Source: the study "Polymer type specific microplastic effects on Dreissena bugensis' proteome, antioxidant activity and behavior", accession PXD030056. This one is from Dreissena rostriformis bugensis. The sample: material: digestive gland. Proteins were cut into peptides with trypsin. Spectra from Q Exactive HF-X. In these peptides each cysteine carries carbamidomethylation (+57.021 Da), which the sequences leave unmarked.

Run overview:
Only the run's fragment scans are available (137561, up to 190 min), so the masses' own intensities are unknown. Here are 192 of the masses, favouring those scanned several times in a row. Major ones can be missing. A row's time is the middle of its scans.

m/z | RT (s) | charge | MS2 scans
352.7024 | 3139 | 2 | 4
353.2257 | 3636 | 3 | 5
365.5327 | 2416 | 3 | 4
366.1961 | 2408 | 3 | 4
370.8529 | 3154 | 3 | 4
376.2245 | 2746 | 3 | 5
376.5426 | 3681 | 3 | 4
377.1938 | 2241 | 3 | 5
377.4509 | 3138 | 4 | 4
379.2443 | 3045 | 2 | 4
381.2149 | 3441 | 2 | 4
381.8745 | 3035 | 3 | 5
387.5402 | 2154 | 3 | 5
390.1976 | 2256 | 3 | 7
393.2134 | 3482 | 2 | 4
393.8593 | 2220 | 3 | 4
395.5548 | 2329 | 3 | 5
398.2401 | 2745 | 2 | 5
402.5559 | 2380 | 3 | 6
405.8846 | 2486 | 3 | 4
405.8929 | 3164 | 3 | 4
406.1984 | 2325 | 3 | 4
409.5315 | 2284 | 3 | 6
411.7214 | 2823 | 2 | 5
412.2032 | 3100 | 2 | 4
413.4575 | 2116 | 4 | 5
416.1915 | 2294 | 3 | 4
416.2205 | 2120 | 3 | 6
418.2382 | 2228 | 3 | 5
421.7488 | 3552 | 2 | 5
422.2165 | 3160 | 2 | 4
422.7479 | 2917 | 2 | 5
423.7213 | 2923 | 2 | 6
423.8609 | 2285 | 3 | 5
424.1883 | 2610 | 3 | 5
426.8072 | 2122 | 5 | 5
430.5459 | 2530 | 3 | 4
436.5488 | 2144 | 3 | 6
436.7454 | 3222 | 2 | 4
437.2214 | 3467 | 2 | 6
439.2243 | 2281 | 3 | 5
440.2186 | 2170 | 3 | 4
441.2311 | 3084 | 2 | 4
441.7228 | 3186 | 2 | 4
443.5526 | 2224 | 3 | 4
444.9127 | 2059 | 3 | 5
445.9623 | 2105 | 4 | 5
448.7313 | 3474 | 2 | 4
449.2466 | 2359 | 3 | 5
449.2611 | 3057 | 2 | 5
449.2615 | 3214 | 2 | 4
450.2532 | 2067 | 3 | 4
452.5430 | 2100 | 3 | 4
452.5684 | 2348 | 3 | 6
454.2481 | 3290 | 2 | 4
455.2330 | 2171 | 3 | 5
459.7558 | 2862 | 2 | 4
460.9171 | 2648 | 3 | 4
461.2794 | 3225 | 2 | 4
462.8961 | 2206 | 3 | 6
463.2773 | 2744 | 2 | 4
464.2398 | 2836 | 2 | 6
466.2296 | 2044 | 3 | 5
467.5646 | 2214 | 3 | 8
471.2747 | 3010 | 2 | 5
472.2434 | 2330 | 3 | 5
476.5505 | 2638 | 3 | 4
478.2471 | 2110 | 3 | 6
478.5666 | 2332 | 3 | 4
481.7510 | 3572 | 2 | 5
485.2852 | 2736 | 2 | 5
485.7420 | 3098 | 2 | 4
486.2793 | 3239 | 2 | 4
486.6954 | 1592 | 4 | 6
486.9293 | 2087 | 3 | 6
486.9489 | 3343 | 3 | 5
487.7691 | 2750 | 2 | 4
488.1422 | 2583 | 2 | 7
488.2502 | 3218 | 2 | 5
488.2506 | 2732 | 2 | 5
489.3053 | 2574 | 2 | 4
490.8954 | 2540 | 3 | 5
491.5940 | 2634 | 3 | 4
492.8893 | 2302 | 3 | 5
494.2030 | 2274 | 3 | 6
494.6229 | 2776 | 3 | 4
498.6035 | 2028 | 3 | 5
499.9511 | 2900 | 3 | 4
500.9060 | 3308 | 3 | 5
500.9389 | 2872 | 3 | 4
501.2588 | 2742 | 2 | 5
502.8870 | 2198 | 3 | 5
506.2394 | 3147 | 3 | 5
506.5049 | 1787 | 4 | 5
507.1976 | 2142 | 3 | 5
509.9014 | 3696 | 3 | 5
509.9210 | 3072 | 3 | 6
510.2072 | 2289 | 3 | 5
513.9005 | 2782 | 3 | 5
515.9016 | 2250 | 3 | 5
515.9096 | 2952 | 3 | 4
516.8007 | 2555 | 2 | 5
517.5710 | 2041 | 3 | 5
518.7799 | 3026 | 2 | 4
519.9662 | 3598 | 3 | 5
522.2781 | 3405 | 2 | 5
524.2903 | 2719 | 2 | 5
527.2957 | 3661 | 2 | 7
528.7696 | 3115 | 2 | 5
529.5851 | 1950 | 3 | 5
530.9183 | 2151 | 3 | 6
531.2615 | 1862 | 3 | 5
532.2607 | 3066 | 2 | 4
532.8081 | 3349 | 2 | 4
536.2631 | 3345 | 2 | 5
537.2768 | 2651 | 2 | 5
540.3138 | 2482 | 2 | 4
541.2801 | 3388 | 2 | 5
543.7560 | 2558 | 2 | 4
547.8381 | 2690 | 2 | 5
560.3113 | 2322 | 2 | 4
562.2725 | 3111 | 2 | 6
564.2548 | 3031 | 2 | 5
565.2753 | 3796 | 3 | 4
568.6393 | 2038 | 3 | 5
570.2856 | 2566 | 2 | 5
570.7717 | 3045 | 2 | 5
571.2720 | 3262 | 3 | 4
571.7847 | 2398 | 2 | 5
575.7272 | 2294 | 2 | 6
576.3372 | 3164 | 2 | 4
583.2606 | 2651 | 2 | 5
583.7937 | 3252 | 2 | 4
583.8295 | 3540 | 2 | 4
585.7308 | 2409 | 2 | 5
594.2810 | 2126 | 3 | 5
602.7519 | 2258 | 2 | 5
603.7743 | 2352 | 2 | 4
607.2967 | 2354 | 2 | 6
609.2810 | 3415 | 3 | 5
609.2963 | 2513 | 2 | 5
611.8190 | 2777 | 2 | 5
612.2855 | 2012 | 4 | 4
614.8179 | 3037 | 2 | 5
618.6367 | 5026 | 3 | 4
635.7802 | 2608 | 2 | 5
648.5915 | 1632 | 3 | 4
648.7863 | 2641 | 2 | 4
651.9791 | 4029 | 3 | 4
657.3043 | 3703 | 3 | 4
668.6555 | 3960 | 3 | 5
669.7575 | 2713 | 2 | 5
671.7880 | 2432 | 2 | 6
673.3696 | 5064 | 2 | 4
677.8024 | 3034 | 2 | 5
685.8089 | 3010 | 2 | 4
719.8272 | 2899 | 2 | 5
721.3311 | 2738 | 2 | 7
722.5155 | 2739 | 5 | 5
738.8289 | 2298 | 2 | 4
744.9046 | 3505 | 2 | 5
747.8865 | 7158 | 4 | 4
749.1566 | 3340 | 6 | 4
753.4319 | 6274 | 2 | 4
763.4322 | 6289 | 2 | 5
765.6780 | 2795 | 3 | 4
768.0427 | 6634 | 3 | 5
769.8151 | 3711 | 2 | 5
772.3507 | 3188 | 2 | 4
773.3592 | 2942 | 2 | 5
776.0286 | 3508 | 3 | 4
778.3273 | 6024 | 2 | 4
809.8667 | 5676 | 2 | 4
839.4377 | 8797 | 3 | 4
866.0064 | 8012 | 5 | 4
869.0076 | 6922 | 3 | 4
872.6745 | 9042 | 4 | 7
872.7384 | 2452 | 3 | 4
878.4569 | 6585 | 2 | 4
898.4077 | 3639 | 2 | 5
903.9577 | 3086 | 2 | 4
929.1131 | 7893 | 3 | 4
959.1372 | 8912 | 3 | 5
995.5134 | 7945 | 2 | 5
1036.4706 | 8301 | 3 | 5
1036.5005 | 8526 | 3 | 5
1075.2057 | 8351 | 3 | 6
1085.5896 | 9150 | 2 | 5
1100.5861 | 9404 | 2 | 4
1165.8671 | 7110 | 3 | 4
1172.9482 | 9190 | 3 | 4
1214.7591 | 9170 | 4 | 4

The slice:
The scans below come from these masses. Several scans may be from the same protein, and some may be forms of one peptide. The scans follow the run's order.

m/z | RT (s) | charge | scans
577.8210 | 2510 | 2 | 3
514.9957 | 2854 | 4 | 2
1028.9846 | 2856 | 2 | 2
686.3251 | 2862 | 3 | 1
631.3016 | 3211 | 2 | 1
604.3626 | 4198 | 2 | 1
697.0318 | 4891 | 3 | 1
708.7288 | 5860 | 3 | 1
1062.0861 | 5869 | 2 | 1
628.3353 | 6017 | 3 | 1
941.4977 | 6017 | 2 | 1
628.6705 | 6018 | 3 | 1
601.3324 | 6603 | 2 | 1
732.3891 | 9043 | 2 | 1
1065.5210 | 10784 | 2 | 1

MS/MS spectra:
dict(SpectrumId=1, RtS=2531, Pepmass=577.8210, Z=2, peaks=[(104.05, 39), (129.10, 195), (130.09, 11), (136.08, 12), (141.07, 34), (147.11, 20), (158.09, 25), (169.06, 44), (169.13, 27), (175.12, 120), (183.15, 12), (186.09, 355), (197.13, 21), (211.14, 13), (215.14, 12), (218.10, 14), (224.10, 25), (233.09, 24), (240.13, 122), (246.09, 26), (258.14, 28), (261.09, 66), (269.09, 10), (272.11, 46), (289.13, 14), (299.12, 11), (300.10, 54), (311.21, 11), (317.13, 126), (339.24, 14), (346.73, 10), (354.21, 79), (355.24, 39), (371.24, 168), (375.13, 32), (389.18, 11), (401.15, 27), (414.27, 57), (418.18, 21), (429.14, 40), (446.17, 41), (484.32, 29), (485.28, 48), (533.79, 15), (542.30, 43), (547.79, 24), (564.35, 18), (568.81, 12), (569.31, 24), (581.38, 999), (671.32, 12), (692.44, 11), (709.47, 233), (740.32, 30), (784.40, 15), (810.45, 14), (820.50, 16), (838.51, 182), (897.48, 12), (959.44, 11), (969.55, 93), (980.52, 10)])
Candidate sequences:
- QGTRLNNPVR: tentative
Matched peaks: [(158.09, "a2"), (169.06, "b2-NH3"), (175.12, "y1"), (186.09, "b2"), (354.21, "y3-NH3"), (371.24, "y3"), (485.28, "y4"), (568.81, "precursor-H2O(2+)"), (569.31, "precursor-NH3(2+)"), (784.40, "b7"), (969.55, "y8"), (980.52, "b9")]

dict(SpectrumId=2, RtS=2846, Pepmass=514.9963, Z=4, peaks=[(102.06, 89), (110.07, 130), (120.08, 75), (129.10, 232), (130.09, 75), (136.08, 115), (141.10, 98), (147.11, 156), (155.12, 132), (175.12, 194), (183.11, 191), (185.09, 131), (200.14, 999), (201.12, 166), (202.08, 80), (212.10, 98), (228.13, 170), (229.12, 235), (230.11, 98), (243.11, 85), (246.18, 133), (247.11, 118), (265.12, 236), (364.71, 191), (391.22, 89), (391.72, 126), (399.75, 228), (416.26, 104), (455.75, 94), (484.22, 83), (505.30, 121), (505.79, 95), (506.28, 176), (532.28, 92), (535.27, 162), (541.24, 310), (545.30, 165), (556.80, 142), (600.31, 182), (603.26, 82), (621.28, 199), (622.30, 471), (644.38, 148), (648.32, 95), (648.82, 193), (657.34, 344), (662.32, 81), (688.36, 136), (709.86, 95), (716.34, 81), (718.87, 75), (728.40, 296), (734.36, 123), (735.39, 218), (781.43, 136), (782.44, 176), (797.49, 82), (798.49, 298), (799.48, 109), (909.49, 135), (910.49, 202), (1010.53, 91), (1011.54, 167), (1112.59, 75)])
Candidate sequences:
- TGVHHYTGNNIELGTACGR: good
Matched peaks: [(102.06, "imm. E"), (110.07, "imm. H"), (136.08, "imm. Y"), (175.12, "y1"), (484.22, "b9(2+)"), (541.24, "b10(2+)"), (603.26, "y6-H2O"), (621.28, "y6"), (716.34, "y7-H2O"), (734.36, "y7")]
Another precursor seems to contribute: NINSTTGAHVELQR (3+), giving b2 228.13, y3 416.26, y4 545.30, y5 644.38, y6 781.43, y8 909.49

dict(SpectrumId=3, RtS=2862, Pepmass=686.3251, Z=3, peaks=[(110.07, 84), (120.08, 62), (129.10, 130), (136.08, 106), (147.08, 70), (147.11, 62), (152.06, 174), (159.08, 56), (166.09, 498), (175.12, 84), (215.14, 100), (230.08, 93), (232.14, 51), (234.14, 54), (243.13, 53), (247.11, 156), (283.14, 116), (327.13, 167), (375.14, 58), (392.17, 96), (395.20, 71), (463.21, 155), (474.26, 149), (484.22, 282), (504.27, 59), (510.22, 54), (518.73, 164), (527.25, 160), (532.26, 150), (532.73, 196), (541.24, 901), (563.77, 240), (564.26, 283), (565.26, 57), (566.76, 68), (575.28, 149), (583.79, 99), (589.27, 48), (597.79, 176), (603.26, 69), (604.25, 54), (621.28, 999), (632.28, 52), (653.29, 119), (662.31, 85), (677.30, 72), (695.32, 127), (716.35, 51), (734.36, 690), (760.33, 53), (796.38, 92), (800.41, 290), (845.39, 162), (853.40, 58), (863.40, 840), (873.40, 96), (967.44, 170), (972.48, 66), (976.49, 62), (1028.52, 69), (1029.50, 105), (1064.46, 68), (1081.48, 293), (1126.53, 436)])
Same neutral mass as scan 2, at another charge and at about the same time. Shared peaks include scan 2's b9(2+), b10(2+), y1, y6 and y7.
Candidate sequences:
- TGVHHYTGNNIELGTACGR: firm
Matched peaks: [(110.07, "imm. H"), (136.08, "imm. Y"), (159.08, "b2"), (175.12, "y1"), (215.14, "IE-CO internal"), (232.14, "y2"), (243.13, "IE internal"), (375.14, "y3-NH3"), (392.17, "y3"), (395.20, "b4"), (463.21, "y4"), (484.22, "b9(2+)"), (504.27, "a5"), (532.26, "b5"), (532.73, "b10-NH3(2+)"), (541.24, "b10(2+)"), (564.26, "y5"), (589.27, "b11-NH3(2+)"), (597.79, "b11(2+)"), (603.26, "y6-H2O"), (604.25, "y6-NH3"), (621.28, "y6"), (662.31, "b12(2+)"), (695.32, "b6"), (716.35, "y7-H2O"), (734.36, "y7"), (796.38, "b7"), (845.39, "y8-H2O"), (853.40, "b8"), (863.40, "y8"), (967.44, "b9"), (976.49, "y9"), (1064.46, "b10-NH3"), (1081.48, "b10")]

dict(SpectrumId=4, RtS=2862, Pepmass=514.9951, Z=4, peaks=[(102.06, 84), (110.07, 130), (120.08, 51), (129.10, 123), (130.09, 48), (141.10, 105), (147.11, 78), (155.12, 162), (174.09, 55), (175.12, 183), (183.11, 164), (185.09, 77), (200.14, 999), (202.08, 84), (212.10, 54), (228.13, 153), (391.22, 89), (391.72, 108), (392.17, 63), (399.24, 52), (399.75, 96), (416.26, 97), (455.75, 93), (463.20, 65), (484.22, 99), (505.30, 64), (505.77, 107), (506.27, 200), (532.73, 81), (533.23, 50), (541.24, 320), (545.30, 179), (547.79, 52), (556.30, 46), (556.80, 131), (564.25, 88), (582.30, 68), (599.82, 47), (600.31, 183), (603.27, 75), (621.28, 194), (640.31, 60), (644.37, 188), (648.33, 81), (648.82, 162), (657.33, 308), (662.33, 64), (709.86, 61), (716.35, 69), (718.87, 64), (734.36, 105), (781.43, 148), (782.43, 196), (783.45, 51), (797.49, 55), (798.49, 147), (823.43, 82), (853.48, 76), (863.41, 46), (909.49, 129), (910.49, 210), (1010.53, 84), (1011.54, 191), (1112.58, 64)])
Same neutral mass as scan 3, in a different charge state and at about the same time. Shared peaks include scan 3's b10(2+), y1, y3, y4, y5, y6, y7 and y8.
Candidate sequences:
- TGVHHYTGNNIELGTACGR: firm
Matched peaks: [(102.06, "imm. E"), (110.07, "imm. H"), (175.12, "y1"), (392.17, "y3"), (463.20, "y4"), (484.22, "b9(2+)"), (532.73, "b10-NH3(2+)"), (541.24, "b10(2+)"), (564.25, "y5"), (603.27, "y6-H2O"), (621.28, "y6"), (716.35, "y7-H2O"), (734.36, "y7"), (863.41, "y8")]
Another precursor seems to contribute: NINSTTGAHVELQR (3+), giving b2 228.13, y3 416.26, y4 545.30, y5 644.37, y6 781.43, y8 909.49, y9 1010.53

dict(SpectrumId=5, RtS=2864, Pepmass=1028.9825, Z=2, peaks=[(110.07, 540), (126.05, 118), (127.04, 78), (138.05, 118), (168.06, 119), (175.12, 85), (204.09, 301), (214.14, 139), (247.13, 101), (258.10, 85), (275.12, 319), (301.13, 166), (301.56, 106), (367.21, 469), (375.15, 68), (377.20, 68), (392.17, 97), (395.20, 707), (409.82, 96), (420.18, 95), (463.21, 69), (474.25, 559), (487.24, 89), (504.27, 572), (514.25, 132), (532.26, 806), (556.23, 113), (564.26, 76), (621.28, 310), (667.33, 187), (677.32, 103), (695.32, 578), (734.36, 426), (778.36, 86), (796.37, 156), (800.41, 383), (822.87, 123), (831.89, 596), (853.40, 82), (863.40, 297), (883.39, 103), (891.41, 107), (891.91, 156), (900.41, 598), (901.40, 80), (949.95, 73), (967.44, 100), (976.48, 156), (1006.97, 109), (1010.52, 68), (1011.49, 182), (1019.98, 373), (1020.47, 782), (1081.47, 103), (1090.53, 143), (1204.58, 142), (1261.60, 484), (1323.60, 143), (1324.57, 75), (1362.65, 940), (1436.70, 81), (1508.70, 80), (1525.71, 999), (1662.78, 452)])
Same neutral mass as scan 4, at another charge and at about the same time. Shared peaks include that scan's y1, y3, y4, y5, y6, y7 and y8.
Candidate sequences:
- TGVHHYTGNNIELGTACGR: firm
Matched peaks: [(110.07, "imm. H"), (175.12, "y1"), (247.13, "HH-CO internal"), (275.12, "HH internal"), (301.13, "HY internal"), (367.21, "a4"), (375.15, "y3-NH3"), (377.20, "b4-H2O"), (392.17, "y3"), (395.20, "b4"), (463.21, "y4"), (504.27, "a5"), (514.25, "b5-H2O"), (532.26, "b5"), (564.26, "y5"), (621.28, "y6"), (667.33, "a6"), (677.32, "b6-H2O"), (695.32, "b6"), (734.36, "y7"), (778.36, "b7-H2O"), (796.37, "b7"), (822.87, "y15-H2O(2+)"), (831.89, "y15(2+)"), (853.40, "b8"), (863.40, "y8"), (891.41, "y16-H2O(2+)"), (891.91, "y16-NH3(2+)"), (900.41, "y16(2+)"), (949.95, "y17(2+)"), (967.44, "b9"), (976.48, "y9"), (1019.98, "precursor-H2O(2+)"), (1020.47, "precursor-NH3(2+)"), (1081.47, "b10"), (1090.53, "y10"), (1204.58, "y11"), (1261.60, "y12"), (1323.60, "b12"), (1362.65, "y13"), (1436.70, "b13"), (1508.70, "y14-NH3"), (1525.71, "y14"), (1662.78, "y15")]

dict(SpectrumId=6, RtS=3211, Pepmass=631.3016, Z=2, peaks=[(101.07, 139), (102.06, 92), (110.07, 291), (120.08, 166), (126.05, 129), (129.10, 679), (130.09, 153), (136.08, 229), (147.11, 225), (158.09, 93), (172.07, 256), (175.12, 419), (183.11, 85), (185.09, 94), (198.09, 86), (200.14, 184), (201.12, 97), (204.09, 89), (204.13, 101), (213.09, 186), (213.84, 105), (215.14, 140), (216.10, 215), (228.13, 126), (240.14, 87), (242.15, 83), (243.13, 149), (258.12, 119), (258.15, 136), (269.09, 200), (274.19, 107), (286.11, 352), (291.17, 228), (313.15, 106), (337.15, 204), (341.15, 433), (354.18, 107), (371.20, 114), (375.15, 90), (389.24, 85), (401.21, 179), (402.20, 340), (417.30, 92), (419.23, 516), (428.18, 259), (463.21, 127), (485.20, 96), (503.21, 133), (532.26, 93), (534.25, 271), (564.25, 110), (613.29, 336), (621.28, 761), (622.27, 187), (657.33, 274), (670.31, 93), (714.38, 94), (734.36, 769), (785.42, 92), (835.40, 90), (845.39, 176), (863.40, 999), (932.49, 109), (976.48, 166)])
Against scan 5, the neutral mass is about 795.36 Da lighter. Shared peaks include scan 5's y1, y4, y5, y6, y7, y8 and y9. Shifted by that mass: scan 5's b9 to 172.07 (b2 here), b10 to 286.11 (b3 here).
Candidate sequences:
- GNNIELGTACGR: firm
Matched peaks: [(102.06, "imm. E"), (158.09, "y1-NH3"), (172.07, "b2"), (175.12, "y1"), (258.12, "a3"), (269.09, "b3-NH3"), (286.11, "b3"), (375.15, "y3-NH3"), (463.21, "y4"), (564.25, "y5"), (621.28, "y6"), (734.36, "y7"), (845.39, "y8-H2O"), (863.40, "y8"), (976.48, "y9")]

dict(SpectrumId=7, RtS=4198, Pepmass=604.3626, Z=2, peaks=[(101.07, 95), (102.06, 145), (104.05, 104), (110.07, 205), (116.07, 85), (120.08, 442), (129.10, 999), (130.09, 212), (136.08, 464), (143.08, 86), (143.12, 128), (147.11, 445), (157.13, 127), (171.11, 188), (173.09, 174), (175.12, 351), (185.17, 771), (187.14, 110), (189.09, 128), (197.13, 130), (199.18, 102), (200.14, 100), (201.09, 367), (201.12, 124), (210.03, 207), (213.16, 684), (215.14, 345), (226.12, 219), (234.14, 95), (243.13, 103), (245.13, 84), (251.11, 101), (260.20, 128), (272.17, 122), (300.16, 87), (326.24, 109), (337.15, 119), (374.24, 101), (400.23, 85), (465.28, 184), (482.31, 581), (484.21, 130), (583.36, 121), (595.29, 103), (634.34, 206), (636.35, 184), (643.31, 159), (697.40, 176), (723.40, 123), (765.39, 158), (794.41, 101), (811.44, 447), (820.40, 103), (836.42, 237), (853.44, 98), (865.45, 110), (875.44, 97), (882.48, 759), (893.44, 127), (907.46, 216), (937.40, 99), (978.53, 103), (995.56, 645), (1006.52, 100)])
Candidate sequences:
- VIIANNTPPLR: firm
Matched peaks: [(175.12, "y1"), (185.17, "a2"), (213.16, "b2"), (326.24, "b3"), (465.28, "y4-NH3"), (482.31, "y4"), (583.36, "y5"), (697.40, "y6"), (794.41, "y7-NH3"), (811.44, "y7"), (865.45, "y8-NH3"), (882.48, "y8"), (978.53, "y9-NH3"), (995.56, "y9")]

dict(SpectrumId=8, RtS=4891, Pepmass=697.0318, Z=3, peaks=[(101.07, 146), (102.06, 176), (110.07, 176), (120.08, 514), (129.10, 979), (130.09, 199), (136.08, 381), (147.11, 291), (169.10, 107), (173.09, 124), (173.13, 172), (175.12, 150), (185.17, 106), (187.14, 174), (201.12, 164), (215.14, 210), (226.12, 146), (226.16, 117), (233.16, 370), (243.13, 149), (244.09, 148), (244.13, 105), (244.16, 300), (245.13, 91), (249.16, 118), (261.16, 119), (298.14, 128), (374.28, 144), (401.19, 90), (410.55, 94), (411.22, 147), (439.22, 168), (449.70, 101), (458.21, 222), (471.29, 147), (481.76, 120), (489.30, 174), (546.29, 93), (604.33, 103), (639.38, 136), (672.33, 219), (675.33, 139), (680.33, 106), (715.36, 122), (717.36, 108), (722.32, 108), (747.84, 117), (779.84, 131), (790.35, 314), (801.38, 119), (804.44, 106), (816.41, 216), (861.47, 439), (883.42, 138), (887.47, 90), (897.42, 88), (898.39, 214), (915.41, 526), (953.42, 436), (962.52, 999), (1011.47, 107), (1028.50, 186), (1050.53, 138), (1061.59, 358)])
Candidate sequences:
- SNKDNIENIVTGSIDDKVK: firm
Matched peaks: [(102.06, "imm. E"), (129.10, "y1-H2O"), (130.09, "y1-NH3"), (147.11, "y1"), (374.28, "y3"), (401.19, "b7(2+)"), (449.70, "b8-NH3(2+)"), (458.21, "b8(2+)"), (471.29, "y4-H2O"), (481.76, "y9(2+)"), (489.30, "y4"), (604.33, "y5"), (672.33, "b6"), (801.38, "b7"), (804.44, "y7"), (861.47, "y8"), (897.42, "b8-H2O"), (898.39, "b8-NH3"), (915.41, "b8"), (962.52, "y9"), (1011.47, "b9-NH3"), (1028.50, "b9"), (1061.59, "y10")]

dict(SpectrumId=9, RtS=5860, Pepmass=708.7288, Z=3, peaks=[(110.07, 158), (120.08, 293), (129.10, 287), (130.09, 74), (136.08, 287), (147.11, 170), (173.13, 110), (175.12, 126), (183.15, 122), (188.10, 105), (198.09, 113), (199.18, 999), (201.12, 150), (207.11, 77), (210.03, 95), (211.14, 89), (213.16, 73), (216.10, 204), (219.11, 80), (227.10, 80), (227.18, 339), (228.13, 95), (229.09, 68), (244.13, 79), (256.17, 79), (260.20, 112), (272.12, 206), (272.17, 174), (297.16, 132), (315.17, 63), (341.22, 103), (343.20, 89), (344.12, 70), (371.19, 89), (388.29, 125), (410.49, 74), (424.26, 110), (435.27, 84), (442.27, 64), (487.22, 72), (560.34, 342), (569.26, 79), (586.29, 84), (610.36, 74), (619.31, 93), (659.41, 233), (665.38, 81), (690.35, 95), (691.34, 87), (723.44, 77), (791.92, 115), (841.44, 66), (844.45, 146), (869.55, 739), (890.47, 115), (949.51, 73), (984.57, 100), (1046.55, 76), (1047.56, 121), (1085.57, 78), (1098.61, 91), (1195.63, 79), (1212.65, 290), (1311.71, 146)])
Candidate sequences:
- LINTVGDVVNNDPIVGDKLK with an M+1 precursor: firm
Matched peaks: [(129.10, "y1-H2O"), (130.09, "y1-NH3"), (147.11, "y1"), (173.13, "TV-CO internal"), (183.15, "PI-CO internal"), (188.10, "NT-CO internal"), (198.09, "NT-H2O internal"), (199.18, "a2"), (201.12, "TV internal"), (211.14, "PI internal"), (213.16, "IV internal"), (216.10, "NT internal"), (227.18, "b2"), (228.13, "IN internal"), (229.09, "NN internal"), (244.13, "DK internal"), (260.20, "y2"), (272.12, "VGD internal"), (297.16, "NTV-H2O internal"), (315.17, "NTV internal"), (341.22, "b3"), (344.12, "NND internal"), (371.19, "VGDV internal"), (388.29, "y3"), (424.26, "b4-H2O"), (435.27, "y8(2+)"), (442.27, "b4"), (560.34, "y5"), (610.36, "PIVGDK internal"), (659.41, "y6"), (791.92, "y15(2+)"), (869.55, "y8"), (984.57, "y9"), (1098.61, "y10"), (1195.63, "y11-NH3"), (1212.65, "y11"), (1311.71, "y12")]

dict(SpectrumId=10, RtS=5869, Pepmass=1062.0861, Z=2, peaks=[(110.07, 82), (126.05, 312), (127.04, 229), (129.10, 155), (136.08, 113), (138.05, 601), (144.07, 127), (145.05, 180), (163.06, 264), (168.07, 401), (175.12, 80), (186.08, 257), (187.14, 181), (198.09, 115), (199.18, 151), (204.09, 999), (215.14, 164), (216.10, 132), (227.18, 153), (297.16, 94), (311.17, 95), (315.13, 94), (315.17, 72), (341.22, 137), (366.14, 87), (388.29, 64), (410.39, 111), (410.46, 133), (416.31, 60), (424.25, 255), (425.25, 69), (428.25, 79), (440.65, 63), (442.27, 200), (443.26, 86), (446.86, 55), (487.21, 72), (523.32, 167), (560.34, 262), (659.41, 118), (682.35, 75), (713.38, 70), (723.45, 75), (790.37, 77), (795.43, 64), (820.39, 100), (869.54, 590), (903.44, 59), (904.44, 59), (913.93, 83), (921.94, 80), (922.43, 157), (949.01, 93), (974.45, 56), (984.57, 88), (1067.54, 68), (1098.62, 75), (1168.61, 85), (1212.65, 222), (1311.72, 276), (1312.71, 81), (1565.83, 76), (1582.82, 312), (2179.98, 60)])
Candidate sequences:
- LINTVGDVVNNDPIVGDKLK: firm
Matched peaks: [(129.10, "y1-H2O"), (199.18, "a2"), (227.18, "b2"), (297.16, "NTV-H2O internal"), (315.17, "NTV internal"), (341.22, "b3"), (388.29, "y3"), (424.25, "b4-H2O"), (428.25, "INTV internal"), (442.27, "b4"), (523.32, "b5-H2O"), (560.34, "y5"), (659.41, "y6"), (713.38, "b7"), (795.43, "b8-NH3"), (869.54, "y8"), (949.01, "y18(2+)"), (984.57, "y9"), (1098.62, "y10"), (1212.65, "y11"), (1311.72, "y12"), (1565.83, "y15-NH3"), (1582.82, "y15")]

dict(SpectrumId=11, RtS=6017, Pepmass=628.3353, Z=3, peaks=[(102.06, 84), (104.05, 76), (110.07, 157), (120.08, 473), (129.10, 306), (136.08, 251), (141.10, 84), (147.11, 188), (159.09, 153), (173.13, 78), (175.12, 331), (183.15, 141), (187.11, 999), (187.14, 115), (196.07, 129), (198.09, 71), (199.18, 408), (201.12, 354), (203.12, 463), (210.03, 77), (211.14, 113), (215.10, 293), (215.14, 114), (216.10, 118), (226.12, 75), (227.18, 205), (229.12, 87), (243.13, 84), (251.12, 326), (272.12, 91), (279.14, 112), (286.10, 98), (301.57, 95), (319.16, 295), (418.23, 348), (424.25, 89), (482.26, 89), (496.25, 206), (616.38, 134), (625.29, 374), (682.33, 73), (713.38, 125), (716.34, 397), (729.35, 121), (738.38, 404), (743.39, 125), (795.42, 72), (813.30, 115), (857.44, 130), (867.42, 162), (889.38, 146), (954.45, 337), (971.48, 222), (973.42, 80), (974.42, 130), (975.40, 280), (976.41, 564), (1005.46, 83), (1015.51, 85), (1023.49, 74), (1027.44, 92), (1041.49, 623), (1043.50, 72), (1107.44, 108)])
Candidate sequences:
- LINTVGDVVNNDPIVGDK with an M+1 precursor: good
Matched peaks: [(129.10, "y1-H2O"), (147.11, "y1"), (199.18, "a2"), (227.18, "b2"), (319.16, "y3"), (418.23, "y4"), (424.25, "b4-H2O"), (713.38, "b7"), (743.39, "y7"), (795.42, "b8-NH3"), (857.44, "y8"), (954.45, "y9-NH3"), (971.48, "y9")]

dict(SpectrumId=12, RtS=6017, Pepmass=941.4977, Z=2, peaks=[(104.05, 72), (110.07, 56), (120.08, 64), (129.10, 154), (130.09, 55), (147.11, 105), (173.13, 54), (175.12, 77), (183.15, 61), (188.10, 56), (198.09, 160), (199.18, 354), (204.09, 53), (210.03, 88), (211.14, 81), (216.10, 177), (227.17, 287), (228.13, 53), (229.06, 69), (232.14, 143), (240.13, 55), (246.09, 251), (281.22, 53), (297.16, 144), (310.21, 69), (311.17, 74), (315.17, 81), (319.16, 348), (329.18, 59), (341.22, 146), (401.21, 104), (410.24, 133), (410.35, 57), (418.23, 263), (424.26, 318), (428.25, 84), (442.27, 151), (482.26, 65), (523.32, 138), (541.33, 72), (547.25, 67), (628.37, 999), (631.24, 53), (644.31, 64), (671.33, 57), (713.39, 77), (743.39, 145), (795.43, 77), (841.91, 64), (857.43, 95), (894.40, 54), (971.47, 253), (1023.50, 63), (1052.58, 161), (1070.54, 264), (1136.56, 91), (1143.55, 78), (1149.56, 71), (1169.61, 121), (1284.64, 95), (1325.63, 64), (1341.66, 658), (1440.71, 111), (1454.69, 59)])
Against scan 10, this peptide measures about 241.18 Da lighter. The peaks in common include that scan's b2, b3, b4 and b7. Shifted by that mass: that scan's y3 to 147.11 (y1 here), y5 to 319.16 (y3 here), y6 to 418.23 (y4 here), y8 to 628.37 (y6 here), y9 to 743.39 (y7 here).
Candidate sequences:
- LINTVGDVVNNDPIVGDK: firm
Matched peaks: [(129.10, "y1-H2O"), (130.09, "y1-NH3"), (147.11, "y1"), (183.15, "PI-CO internal"), (188.10, "NT-CO internal"), (198.09, "NT-H2O internal"), (199.18, "a2"), (211.14, "PI internal"), (216.10, "NT internal"), (227.17, "b2"), (228.13, "IN internal"), (297.16, "NTV-H2O internal"), (310.21, "PIV internal"), (311.17, "INT-H2O internal"), (315.17, "NTV internal"), (319.16, "y3"), (329.18, "INT internal"), (341.22, "b3"), (418.23, "y4"), (424.26, "b4-H2O"), (428.25, "INTV internal"), (442.27, "b4"), (482.26, "PIVGD internal"), (523.32, "b5-H2O"), (541.33, "b5"), (628.37, "y6"), (671.33, "y13(2+)"), (713.39, "b7"), (743.39, "y7"), (795.43, "b8-NH3"), (857.43, "y8"), (971.47, "y9"), (1070.54, "y10"), (1169.61, "y11"), (1284.64, "y12"), (1341.66, "y13")]

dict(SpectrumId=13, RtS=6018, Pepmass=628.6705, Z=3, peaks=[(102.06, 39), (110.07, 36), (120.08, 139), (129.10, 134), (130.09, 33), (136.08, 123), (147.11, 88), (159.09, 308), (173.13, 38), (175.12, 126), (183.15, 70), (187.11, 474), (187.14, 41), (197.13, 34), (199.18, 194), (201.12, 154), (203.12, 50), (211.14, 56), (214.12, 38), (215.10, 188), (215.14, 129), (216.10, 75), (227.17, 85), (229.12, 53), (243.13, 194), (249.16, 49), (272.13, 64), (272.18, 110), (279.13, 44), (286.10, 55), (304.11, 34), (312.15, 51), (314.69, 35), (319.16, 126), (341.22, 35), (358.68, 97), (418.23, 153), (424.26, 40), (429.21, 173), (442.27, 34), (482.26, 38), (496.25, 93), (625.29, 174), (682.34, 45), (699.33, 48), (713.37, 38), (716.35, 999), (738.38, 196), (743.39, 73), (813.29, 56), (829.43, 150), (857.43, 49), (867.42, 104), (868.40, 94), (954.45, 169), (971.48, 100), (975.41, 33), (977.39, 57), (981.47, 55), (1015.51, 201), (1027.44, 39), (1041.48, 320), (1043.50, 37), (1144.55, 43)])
Candidate sequences:
- LINTVGDVVNNDPIVGDK with an M+2 precursor: firm
Matched peaks: [(129.10, "y1-H2O"), (130.09, "y1-NH3"), (147.11, "y1"), (199.18, "a2"), (227.17, "b2"), (314.69, "y6(2+)"), (319.16, "y3"), (341.22, "b3"), (418.23, "y4"), (424.26, "b4-H2O"), (442.27, "b4"), (743.39, "y7"), (857.43, "y8"), (954.45, "y9-NH3"), (971.48, "y9")]

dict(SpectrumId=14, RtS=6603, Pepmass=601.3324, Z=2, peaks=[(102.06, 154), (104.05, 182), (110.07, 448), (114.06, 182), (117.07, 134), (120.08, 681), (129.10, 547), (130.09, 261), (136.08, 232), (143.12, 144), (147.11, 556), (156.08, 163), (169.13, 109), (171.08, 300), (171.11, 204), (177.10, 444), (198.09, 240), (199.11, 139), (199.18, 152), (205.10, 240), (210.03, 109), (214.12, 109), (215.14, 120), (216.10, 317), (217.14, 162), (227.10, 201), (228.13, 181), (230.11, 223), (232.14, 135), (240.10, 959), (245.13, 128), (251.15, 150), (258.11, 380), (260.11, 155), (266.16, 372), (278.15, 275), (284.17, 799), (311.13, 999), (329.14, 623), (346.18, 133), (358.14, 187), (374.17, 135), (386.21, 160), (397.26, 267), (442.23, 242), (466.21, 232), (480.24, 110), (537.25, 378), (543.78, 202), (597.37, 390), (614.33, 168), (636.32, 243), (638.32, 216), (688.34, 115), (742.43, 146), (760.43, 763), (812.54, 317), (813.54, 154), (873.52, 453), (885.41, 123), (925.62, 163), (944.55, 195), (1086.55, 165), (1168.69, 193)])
Candidate sequences:
- [Acetyl]-AGSALYSIIHK: firm
Matched peaks: [(110.07, "imm. H"), (114.06, "b1"), (129.10, "y1-H2O"), (130.09, "y1-NH3"), (136.08, "imm. Y"), (147.11, "y1"), (171.08, "b2"), (198.09, "GSA-H2O internal"), (216.10, "GSA internal"), (230.11, "a3"), (240.10, "b3-H2O"), (251.15, "IH internal"), (258.11, "b3"), (266.16, "y2-H2O"), (284.17, "y2"), (311.13, "b4-H2O"), (329.14, "b4"), (397.26, "y3"), (442.23, "b5"), (597.37, "y5"), (742.43, "y6-H2O"), (760.43, "y6"), (873.52, "y7"), (944.55, "y8")]

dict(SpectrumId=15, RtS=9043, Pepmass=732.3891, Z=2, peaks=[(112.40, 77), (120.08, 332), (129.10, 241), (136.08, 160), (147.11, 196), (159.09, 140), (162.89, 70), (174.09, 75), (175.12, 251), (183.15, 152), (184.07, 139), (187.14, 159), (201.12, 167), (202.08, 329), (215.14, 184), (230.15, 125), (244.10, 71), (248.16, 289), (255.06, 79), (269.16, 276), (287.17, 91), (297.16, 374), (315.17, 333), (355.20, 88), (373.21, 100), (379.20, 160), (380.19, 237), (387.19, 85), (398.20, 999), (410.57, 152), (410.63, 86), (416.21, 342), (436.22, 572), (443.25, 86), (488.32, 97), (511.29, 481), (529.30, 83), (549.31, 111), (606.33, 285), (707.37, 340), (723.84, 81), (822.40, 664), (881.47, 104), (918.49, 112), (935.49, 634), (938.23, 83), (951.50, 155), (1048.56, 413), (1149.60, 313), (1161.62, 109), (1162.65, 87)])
Candidate sequences:
- ISNTLLM[Oxidation]KWWVG: good
Matched peaks: [(159.09, "imm. W"), (174.09, "SN-CO internal"), (184.07, "SN-H2O internal"), (187.14, "TL-CO internal"), (201.12, "b2"), (202.08, "SN internal"), (215.14, "TL internal"), (287.17, "a3"), (297.16, "b3-H2O"), (315.17, "b3"), (398.20, "b4-H2O"), (416.21, "b4"), (511.29, "b5-H2O"), (529.30, "b5"), (822.40, "y6"), (935.49, "y7"), (1048.56, "y8"), (1149.60, "y9")]

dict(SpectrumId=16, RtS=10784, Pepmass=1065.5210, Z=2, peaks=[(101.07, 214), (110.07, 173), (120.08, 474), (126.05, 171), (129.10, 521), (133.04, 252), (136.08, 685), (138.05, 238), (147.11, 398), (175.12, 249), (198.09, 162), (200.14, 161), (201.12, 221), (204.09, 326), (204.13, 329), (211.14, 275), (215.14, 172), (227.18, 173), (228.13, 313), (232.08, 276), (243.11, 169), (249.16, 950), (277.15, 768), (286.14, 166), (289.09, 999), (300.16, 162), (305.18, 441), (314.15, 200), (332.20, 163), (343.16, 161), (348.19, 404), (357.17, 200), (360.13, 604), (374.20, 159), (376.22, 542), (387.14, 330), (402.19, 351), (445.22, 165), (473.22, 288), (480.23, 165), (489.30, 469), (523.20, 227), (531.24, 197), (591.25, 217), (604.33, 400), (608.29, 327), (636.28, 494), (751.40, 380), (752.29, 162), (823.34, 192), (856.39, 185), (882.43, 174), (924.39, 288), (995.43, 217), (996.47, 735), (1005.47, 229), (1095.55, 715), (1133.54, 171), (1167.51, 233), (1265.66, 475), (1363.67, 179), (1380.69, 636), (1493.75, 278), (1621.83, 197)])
Candidate sequences:
- YIACGAIDGIVNMFDIATGK with an M+1 precursor: firm
Matched peaks: [(120.08, "imm. F"), (129.10, "y1-H2O"), (133.04, "imm. C(cam)"), (136.08, "imm. Y"), (147.11, "y1"), (204.13, "y2"), (232.08, "AC internal"), (249.16, "a2"), (277.15, "b2"), (286.14, "IDG internal"), (289.09, "ACG internal"), (300.16, "AID internal"), (305.18, "y3"), (348.19, "b3"), (360.13, "ACGA internal"), (376.22, "y4"), (489.30, "y5"), (604.33, "y6"), (608.29, "a6"), (636.28, "b6"), (751.40, "y7"), (882.43, "y8"), (996.47, "y9"), (1095.55, "y10"), (1265.66, "y12"), (1363.67, "y13-NH3"), (1380.69, "y13"), (1493.75, "y14"), (1621.83, "y16")]

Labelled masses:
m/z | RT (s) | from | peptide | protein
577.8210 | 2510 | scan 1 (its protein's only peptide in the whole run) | QGTRLNNPVR (only a guess) | Uncharacterized protein (A0A9D4ELJ2), if the peptide is right (rests on one peptide)
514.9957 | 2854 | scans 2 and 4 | TGVHHYTGNNIELGTACGR | Large ribosomal subunit protein eL30 (A0A9D4JWK0)
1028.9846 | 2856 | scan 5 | TGVHHYTGNNIELGTACGR | Large ribosomal subunit protein eL30 (A0A9D4JWK0)
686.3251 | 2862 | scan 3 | TGVHHYTGNNIELGTACGR | Large ribosomal subunit protein eL30 (A0A9D4JWK0)
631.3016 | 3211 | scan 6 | GNNIELGTACGR | Large ribosomal subunit protein eL30 (A0A9D4JWK0)
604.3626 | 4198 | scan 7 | VIIANNTPPLR | Large ribosomal subunit protein eL30 (A0A9D4JWK0)
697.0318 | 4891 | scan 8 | SNKDNIENIVTGSIDDKVK | WD repeat-containing protein 61 (A0A9D4DG27)
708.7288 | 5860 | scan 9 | LINTVGDVVNNDPIVGDKLK with an M+1 precursor | Alpha-1,4 glucan phosphorylase (A0A9D4E4J1)
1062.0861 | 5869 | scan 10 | LINTVGDVVNNDPIVGDKLK | Alpha-1,4 glucan phosphorylase (A0A9D4E4J1)
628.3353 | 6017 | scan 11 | LINTVGDVVNNDPIVGDK with an M+1 precursor | Alpha-1,4 glucan phosphorylase (A0A9D4E4J1)
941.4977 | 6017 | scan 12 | LINTVGDVVNNDPIVGDK | Alpha-1,4 glucan phosphorylase (A0A9D4E4J1)
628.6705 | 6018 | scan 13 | LINTVGDVVNNDPIVGDK with an M+2 precursor | Alpha-1,4 glucan phosphorylase (A0A9D4E4J1)
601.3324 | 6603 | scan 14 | [Acetyl]-AGSALYSIIHK | WD repeat-containing protein 61 (A0A9D4DG27)
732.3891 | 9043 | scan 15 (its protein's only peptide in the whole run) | ISNTLLM[Oxidation]KWWVG | Uncharacterized protein (A0A9D4L1H7) (rests on one peptide)
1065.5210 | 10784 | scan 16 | YIACGAIDGIVNMFDIATGK with an M+1 precursor | WD repeat-containing protein 61 (A0A9D4DG27)

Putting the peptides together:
- Scans 2, 3, 4, 5, 6 and 7: 3 peptides of Large ribosomal subunit protein eL30 (DPMN_127515, A0A9D4JWK0, Dreissena polymorpha). These scans cover residues 46-56 and 69-87 of its 115 residues.
- Scans 8, 14 and 16: 3 peptides of WD repeat-containing protein 61 (DPMN_181347, A0A9D4DG27, Dreissena polymorpha). These scans cover residues 2-12, 29-47 and 164-183 of its 307 residues.
- Scans 9, 10, 11, 12 and 13: 2 peptides of Alpha-1,4 glucan phosphorylase (DPMN_175092, A0A9D4E4J1, Dreissena polymorpha). These scans cover residues 8-27 of its 84 residues.